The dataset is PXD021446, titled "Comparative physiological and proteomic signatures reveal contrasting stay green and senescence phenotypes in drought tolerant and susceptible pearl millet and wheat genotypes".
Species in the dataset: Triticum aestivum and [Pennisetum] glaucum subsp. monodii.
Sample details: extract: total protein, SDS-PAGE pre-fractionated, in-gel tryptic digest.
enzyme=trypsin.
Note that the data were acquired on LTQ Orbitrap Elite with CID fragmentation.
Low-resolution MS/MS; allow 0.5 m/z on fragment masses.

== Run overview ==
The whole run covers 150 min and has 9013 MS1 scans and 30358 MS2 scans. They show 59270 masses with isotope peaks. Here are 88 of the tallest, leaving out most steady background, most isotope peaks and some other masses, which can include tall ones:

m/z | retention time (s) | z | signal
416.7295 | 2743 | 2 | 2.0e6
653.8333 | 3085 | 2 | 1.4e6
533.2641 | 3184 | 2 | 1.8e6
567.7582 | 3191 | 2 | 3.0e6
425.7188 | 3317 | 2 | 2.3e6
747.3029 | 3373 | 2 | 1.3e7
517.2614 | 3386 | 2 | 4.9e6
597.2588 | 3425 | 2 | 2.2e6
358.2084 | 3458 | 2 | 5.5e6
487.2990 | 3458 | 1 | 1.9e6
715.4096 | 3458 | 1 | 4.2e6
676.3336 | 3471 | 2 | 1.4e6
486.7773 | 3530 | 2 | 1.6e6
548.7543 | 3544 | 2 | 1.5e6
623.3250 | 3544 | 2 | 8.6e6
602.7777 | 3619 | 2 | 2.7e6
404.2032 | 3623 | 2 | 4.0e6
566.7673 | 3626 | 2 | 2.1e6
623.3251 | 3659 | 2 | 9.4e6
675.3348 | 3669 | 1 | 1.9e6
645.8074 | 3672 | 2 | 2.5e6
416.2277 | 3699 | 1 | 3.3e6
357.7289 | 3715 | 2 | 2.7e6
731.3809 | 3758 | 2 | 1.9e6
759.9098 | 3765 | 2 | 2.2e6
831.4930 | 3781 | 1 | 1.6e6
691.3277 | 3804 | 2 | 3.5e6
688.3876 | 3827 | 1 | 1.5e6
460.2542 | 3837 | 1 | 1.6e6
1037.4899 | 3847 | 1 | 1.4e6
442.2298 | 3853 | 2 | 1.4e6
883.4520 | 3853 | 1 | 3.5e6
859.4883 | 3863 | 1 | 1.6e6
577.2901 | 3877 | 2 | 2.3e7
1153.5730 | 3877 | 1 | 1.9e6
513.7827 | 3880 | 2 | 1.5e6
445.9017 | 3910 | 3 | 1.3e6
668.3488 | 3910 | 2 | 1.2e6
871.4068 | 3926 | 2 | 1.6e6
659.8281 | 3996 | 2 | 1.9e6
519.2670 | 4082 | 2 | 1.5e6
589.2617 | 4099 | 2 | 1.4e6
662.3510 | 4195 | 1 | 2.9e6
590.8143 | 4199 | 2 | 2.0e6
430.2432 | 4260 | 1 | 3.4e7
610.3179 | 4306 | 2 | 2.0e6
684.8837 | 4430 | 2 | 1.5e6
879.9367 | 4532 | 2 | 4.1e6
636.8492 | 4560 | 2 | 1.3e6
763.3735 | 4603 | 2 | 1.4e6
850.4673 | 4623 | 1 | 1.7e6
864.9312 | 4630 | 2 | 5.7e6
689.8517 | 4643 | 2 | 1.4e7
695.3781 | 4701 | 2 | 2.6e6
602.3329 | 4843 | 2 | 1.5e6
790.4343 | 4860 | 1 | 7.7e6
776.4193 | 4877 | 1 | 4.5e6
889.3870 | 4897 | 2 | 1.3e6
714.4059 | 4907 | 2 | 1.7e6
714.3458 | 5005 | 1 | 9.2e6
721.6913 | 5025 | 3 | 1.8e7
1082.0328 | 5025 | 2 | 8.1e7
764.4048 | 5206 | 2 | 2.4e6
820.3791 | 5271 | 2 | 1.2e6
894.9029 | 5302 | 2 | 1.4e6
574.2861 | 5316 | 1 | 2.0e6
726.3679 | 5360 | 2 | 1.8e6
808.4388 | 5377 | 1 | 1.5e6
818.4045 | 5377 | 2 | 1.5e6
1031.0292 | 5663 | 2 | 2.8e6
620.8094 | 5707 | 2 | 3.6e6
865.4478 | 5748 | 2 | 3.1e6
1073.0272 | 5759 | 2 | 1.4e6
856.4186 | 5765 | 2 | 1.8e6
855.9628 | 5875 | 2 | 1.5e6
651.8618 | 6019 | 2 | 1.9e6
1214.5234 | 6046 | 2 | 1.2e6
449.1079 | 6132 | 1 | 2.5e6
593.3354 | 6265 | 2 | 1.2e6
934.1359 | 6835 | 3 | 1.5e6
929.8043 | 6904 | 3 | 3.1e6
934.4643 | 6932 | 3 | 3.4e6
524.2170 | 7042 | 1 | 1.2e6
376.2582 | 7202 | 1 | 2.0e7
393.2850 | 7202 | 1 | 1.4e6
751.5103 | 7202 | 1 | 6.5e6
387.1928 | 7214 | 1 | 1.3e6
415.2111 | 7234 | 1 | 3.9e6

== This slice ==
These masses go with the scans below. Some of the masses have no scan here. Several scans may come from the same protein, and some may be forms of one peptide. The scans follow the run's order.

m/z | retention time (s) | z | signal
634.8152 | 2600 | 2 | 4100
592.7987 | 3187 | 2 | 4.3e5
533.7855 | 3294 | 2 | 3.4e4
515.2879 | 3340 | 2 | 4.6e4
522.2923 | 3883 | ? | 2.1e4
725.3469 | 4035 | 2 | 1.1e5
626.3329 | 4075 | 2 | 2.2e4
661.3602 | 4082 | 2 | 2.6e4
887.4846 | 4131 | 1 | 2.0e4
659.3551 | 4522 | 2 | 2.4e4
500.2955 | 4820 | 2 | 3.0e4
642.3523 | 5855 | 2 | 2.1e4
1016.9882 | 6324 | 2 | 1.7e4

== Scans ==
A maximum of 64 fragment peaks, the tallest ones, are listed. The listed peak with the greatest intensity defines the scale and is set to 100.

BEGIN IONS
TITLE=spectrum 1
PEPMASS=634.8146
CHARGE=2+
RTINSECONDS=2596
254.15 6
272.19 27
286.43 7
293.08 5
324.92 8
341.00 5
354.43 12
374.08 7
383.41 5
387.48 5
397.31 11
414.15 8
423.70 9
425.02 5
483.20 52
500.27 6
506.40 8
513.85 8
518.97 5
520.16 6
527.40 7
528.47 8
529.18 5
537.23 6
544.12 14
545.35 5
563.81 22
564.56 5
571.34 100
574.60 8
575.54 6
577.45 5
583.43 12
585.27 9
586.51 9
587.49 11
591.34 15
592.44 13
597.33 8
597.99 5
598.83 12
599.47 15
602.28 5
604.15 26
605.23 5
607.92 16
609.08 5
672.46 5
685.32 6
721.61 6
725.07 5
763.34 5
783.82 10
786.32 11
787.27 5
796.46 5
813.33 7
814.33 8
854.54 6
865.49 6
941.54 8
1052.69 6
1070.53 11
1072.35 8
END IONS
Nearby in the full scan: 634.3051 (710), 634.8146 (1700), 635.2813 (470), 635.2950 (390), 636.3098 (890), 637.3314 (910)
Proposed peptide: VVEQESNPNPR - 0.90
Source protein: LisH domain-containing protein (CFC21_020174, A0A9R1E702, Triticum aestivum)
Fragment assignments: 254.15 is y2-H2O | 272.19 is y2 | 483.20 is y4 | 585.27 is b5 | 597.33 is y5 | 672.46 is b6 | 786.32 is b7 | 787.27 is b7 13C | 796.46 is y7-NH3 | 813.33 is y7 | 865.49 is b8-H2O | 941.54 is y8 | 1070.53 is y9

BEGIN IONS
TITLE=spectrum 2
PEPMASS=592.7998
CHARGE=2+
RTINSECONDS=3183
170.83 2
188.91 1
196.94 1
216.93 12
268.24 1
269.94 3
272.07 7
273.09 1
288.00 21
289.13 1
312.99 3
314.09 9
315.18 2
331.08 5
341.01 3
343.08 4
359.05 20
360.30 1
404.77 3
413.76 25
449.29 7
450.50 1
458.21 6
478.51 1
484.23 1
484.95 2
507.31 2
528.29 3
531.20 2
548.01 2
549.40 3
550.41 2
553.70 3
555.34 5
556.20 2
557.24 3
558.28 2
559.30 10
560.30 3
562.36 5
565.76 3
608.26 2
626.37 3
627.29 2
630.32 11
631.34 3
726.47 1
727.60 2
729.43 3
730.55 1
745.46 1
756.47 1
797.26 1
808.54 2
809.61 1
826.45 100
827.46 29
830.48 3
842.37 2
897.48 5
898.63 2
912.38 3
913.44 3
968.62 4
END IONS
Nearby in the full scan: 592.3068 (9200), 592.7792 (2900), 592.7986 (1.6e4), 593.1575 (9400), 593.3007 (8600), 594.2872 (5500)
Proposed peptide: TDAAPVATDAPR - 0.99
Source protein: Glycosyltransferase (LOC123064435, A0A3B6FEF4, Triticum aestivum)
Fragment assignments: 216.93 is b2 | 272.07 is y2 | 288.00 is b3 | 331.08 is a4 | 341.01 is b4-H2O | 343.08 is y3 | 359.05 is b4 | 413.76 is y8++ | 449.29 is y9++ | 458.21 is y4 | 555.34 is b6 | 556.20 is b6 13C | 559.30 is y5 | 560.30 is y5 13C | 626.37 is b7 | 630.32 is y6 | 631.34 is y6 13C | 729.43 is y7 | 730.55 is y7 13C | 808.54 is y8-H2O | 809.61 is y8-H2O 13C | 826.45 is y8 | 827.46 is y8 13C | 897.48 is y9 | 898.63 is y9 13C | 968.62 is y10

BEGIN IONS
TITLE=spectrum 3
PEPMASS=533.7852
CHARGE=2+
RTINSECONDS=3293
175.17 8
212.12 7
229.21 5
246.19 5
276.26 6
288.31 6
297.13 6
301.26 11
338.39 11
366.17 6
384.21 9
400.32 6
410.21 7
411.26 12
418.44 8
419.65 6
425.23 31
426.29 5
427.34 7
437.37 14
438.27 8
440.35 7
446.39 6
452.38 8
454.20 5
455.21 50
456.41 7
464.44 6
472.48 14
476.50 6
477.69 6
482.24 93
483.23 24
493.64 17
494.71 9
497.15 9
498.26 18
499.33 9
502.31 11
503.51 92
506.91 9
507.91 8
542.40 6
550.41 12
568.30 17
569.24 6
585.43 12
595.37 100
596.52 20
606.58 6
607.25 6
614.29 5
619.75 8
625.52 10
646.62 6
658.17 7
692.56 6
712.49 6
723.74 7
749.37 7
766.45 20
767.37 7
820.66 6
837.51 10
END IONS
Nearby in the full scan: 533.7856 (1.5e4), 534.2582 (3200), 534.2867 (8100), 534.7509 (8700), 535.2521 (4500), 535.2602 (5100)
Proposed peptide: ASAAK[Carbamyl]LGSYR - 0.90
Source protein: Aquaporin 7 (LOC123127707, G3E8E1, Triticum aestivum)
Fragment assignments: 175.17 is y1 | 212.12 is b3-H2O | 301.26 is b4 | 425.23 is y3 | 426.29 is y3 13C | 454.20 is b5-H2O | 455.21 is y8++ or b5-NH3 | 482.24 is y4 | 483.23 is y4 13C | 498.26 is y9++ | 568.30 is b6-NH3 | 569.24 is b6-NH3 13C | 585.43 is b6 | 595.37 is y5 | 596.52 is y5 13C | 712.49 is b8-NH3 | 766.45 is y6 | 767.37 is y6 13C | 837.51 is y7

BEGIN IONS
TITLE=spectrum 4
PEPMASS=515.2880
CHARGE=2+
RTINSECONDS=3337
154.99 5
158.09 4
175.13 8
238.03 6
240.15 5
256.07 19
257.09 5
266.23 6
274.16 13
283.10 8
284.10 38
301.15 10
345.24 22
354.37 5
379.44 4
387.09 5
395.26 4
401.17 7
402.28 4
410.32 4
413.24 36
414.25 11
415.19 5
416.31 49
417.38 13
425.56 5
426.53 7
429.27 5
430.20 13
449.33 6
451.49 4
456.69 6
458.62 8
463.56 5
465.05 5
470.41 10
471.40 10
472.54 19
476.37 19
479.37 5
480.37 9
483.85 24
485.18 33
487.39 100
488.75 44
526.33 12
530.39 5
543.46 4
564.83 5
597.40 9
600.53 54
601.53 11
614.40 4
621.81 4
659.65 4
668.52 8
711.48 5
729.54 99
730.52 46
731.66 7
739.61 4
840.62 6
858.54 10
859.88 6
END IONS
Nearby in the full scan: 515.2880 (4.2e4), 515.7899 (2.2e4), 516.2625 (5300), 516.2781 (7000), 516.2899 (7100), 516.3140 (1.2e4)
Proposed peptide: K[Carbamyl]EEIAAAVR - 0.60; alternatively [Carbamyl]-KEEIAAAVR - 0.30
Localization is not certain.
Source protein: Glycosyltransferase (LOC123064435, A0A3B6FEF4, Triticum aestivum)
Fragment assignments under the best match: 158.09 is y1-NH3 | 175.13 is y1 | 274.16 is y2 | 283.10 is b2-H2O | 284.10 is b2-NH3 | 301.15 is b2 | 345.24 is y3 | 413.24 is b3-NH3 | 414.25 is b3-NH3 13C | 416.31 is y4 | 417.38 is y4 13C | 430.20 is b3 | 470.41 is y5-NH3 | 487.39 is y5 | 526.33 is b4-NH3 | 543.46 is b4 | 597.40 is b5-NH3 | 600.53 is y6 | 601.53 is y6 13C | 614.40 is b5 | 711.48 is y7-H2O | 729.54 is y7 | 730.52 is y7 13C | 858.54 is y8

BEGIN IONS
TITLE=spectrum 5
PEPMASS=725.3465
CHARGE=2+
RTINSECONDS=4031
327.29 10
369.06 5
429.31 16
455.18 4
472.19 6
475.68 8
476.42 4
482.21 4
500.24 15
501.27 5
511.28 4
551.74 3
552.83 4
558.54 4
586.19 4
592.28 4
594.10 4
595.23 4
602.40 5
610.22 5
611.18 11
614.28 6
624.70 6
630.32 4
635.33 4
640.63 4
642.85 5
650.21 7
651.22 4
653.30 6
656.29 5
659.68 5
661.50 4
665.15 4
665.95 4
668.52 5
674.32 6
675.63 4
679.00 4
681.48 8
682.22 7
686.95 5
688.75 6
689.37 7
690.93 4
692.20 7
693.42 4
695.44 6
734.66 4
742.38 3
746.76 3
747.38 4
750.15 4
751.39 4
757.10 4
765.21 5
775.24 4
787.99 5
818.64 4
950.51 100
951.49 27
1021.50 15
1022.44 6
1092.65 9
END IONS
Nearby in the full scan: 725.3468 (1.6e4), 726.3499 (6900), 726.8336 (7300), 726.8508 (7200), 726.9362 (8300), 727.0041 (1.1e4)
Proposed peptide: DIEAAPQGGEFSTK - 0.90
Source protein: Aquaporin 7 (LOC123127707, G3E8E1, Triticum aestivum)
Fragment assignments: 429.31 is b4 | 472.19 is a5 | 500.24 is b5 | 501.27 is b5 13C | 611.18 is y5 | 950.51 is y9 | 1021.50 is y10 | 1022.44 is y10 13C | 1092.65 is y11

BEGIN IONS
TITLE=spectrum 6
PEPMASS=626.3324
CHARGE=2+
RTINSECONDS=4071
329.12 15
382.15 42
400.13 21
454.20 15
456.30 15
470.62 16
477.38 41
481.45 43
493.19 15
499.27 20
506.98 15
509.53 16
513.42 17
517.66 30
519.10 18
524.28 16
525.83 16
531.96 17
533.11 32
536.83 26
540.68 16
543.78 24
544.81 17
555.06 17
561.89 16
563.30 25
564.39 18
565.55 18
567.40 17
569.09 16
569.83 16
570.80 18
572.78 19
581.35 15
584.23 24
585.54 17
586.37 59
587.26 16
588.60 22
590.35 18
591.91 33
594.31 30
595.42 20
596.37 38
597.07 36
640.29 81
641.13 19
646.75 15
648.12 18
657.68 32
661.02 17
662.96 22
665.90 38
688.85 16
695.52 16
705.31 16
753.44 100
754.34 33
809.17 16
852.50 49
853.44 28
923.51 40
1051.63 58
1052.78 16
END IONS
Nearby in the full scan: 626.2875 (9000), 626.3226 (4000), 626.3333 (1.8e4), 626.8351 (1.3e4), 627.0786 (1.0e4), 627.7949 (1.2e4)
Proposed peptide: SLGAAVIYNTDK - 0.99
Source protein: a variant or close relative of Aquaporin 7 (LOC123127707, G3E8E1, Triticum aestivum)
Fragment assignments: 329.12 is b4 | 400.13 is b5 | 477.38 is y4 | 499.27 is b6 | 640.29 is y5 | 641.13 is y5 13C | 753.44 is y6 | 754.34 is y6 13C | 852.50 is y7 | 853.44 is y7 13C | 923.51 is y8 | 1051.63 is y10 | 1052.78 is y10 13C

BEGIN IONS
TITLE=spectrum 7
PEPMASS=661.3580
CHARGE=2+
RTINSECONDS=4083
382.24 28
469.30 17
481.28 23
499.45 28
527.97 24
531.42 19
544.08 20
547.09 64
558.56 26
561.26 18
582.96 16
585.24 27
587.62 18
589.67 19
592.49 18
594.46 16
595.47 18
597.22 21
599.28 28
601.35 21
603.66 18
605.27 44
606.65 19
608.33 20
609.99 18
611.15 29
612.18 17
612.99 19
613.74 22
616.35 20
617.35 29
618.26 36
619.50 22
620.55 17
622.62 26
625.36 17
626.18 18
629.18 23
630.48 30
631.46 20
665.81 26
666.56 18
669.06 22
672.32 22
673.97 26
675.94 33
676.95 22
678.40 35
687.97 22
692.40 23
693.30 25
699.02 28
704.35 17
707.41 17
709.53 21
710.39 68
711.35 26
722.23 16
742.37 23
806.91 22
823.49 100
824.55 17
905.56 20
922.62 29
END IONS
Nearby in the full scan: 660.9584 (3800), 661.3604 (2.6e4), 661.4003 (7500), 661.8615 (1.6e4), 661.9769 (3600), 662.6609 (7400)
Proposed peptide: SLGAAVIYNK[Carbamyl]DK - 0.60; alternatively SLGAAVIYNKDK[Carbamyl] - 0.30
Localization is not certain.
Source protein: Aquaporin 7 (LOC123127707, G3E8E1, Triticum aestivum)
Fragment assignments under the best match: 382.24 is b5-H2O | 481.28 is b6-H2O | 499.45 is b6 | 547.09 is y4 | 594.46 is b7-H2O | 618.26 is y11++ | 710.39 is y5 | 711.35 is y5 13C | 823.49 is y6 | 824.55 is y6 13C | 922.62 is y7

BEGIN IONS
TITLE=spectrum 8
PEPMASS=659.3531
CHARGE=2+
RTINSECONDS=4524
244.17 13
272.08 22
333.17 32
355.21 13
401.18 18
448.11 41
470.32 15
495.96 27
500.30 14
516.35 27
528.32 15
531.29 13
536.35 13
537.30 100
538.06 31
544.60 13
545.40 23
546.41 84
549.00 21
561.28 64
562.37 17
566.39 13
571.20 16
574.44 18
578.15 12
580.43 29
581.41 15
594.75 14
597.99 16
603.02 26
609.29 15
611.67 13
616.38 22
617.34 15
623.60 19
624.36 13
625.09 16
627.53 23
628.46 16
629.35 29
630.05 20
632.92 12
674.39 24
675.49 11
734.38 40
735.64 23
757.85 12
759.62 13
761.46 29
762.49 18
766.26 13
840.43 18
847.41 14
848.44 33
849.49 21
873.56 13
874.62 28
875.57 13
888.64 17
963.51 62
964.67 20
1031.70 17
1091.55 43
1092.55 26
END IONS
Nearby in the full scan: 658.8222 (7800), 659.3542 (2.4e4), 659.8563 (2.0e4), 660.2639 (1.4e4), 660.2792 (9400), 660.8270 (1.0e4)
Proposed peptide: LLQDSSILDGTR - 0.99
Source protein: LisH domain-containing protein (CFC21_020174, A0A9R1E702, Triticum aestivum)
Fragment assignments: 333.17 is y3 | 355.21 is b3 | 448.11 is y4 | 470.32 is b4 | 537.30 is y10-H2O++ | 546.41 is y10++ | 561.28 is y5 | 562.37 is y5 13C | 603.02 is y11++ | 674.39 is y6 | 675.49 is y6 13C | 761.46 is y7 | 762.49 is y7 13C | 848.44 is y8 | 849.49 is y8 13C | 963.51 is y9 | 964.67 is y9 13C | 1091.55 is y10 | 1092.55 is y10 13C

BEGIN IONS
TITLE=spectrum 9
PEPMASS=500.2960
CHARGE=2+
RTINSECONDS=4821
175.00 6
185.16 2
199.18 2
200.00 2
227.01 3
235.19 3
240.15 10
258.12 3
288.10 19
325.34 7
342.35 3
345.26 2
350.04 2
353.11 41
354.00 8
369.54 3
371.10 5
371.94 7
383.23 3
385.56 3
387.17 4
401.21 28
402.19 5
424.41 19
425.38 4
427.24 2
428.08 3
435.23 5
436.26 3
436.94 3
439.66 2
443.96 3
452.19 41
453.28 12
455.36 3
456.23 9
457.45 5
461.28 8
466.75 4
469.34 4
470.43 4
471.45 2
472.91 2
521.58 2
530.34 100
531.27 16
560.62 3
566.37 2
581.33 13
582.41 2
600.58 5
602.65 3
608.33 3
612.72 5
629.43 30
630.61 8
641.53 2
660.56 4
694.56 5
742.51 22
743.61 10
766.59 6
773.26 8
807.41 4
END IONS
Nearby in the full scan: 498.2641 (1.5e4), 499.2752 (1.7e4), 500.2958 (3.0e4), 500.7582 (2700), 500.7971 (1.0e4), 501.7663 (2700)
Proposed peptide: EQLVELLR - 0.98
Source protein: RRM domain-containing protein (CFC21_046978, A0A9R1FXM3, Triticum aestivum)
Fragment assignments: 175.00 is y1 | 240.15 is b2-H2O | 258.12 is b2 | 288.10 is y2 | 353.11 is b3-H2O | 371.10 is b3 | 383.23 is y3-H2O | 401.21 is y3 | 402.19 is y3 13C | 452.19 is b4-H2O | 453.28 is b4-H2O 13C | 530.34 is y4 | 531.27 is y4 13C | 581.33 is b5-H2O | 582.41 is b5-H2O 13C | 629.43 is y5 | 630.61 is y5 13C | 742.51 is y6 | 743.61 is y6 13C | 807.41 is b7-H2O

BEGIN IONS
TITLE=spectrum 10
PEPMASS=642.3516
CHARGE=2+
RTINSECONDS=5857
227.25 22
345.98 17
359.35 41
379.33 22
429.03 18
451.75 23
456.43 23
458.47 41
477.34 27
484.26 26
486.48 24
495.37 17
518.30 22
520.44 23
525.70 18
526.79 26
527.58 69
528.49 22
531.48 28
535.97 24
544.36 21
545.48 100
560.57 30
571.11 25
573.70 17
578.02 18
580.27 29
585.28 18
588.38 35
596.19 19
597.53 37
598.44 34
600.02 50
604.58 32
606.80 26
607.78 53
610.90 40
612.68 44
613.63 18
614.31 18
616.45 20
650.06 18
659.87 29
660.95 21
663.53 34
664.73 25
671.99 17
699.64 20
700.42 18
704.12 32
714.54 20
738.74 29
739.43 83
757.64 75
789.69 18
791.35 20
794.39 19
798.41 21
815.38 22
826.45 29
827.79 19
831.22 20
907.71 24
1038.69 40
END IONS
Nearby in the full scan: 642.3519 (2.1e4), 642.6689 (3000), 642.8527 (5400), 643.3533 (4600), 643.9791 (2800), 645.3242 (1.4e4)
Proposed peptide: [Gln->pyro-Glu]-QADTGAIVSVLAR - 0.95
Source protein: Protein transport protein Sec24-like (CAMPLR22A2D_LOCUS123, A0A9R1EM34, Triticum aestivum)
Fragment assignments: 359.35 is y3 | 379.33 is y7++ | 456.43 is b5 | 458.47 is y4 | 545.48 is y5 | 739.43 is b8 | 757.64 is y7 | 826.45 is b9 | 1038.69 is b11

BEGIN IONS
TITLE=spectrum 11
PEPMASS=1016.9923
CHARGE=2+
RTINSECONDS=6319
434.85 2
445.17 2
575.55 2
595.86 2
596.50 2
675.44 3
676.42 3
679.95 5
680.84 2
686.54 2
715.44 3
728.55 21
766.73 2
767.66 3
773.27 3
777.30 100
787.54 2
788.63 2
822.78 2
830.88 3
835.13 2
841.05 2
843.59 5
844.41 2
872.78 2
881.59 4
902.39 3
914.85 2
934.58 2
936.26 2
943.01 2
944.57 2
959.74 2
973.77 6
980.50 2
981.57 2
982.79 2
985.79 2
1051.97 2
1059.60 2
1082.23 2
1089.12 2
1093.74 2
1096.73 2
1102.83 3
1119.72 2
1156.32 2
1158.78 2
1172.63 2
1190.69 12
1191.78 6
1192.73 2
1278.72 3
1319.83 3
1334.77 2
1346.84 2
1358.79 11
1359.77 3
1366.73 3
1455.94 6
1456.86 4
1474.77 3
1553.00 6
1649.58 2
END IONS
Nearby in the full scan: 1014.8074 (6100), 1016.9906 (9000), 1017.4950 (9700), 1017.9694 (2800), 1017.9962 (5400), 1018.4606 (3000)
Proposed peptide: DYSDPPPAPIVDFEELTK - 0.99
Source protein: Aquaporin 7 (LOC123127707, G3E8E1, Triticum aestivum)
Fragment assignments: 675.44 is b6 | 679.95 is y12++ | 728.55 is y13++ | 777.30 is y14++ | 843.59 is b8 | 844.41 is b8 13C | 881.59 is y7 | 959.74 is y17++ | 1093.74 is y9 | 1190.69 is y10 | 1191.78 is y10 13C | 1358.79 is y12 | 1359.77 is y12 13C | 1455.94 is y13 | 1456.86 is y13 13C | 1553.00 is y14

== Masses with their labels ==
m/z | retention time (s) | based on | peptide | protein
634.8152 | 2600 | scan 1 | VVEQESNPNPR | LisH domain-containing protein (A0A9R1E702)
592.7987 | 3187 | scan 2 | TDAAPVATDAPR | Glycosyltransferase (A0A3B6FEF4)
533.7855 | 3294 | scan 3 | ASAAK[Carbamyl]LGSYR | Aquaporin 7 (G3E8E1)
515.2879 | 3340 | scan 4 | K[Carbamyl]EEIAAAVR (site uncertain) | Glycosyltransferase (A0A3B6FEF4)
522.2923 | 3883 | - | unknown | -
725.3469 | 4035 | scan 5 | DIEAAPQGGEFSTK | Aquaporin 7 (G3E8E1)
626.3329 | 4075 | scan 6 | SLGAAVIYNTDK | a variant or close relative of Aquaporin 7 (G3E8E1)
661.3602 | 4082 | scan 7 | SLGAAVIYNK[Carbamyl]DK (site uncertain) | Aquaporin 7 (G3E8E1)
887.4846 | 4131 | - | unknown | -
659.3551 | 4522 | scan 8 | LLQDSSILDGTR | LisH domain-containing protein (A0A9R1E702)
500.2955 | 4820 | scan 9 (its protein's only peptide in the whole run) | EQLVELLR | RRM domain-containing protein (A0A9R1FXM3) (rests on one peptide)
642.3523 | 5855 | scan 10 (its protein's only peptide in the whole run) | [Gln->pyro-Glu]-QADTGAIVSVLAR | Protein transport protein Sec24-like (A0A9R1EM34) (rests on one peptide)
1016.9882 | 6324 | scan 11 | DYSDPPPAPIVDFEELTK | Aquaporin 7 (G3E8E1)

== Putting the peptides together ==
- Scans 1 and 8: 2 peptides of LisH domain-containing protein (CFC21_020174, A0A9R1E702, Triticum aestivum). These scans cover residues 55-65 and 266-277 of its 1902 residues.
- Scans 2 and 4: 2 peptides of Glycosyltransferase (LOC123064435, A0A3B6FEF4, Triticum aestivum). These scans cover residues 254-265 and 424-432 of its 484 residues.
- Scans 3, 5, 6, 7 and 11: 5 peptides of Aquaporin 7 (LOC123127707, G3E8E1, Triticum aestivum) or of its close relatives.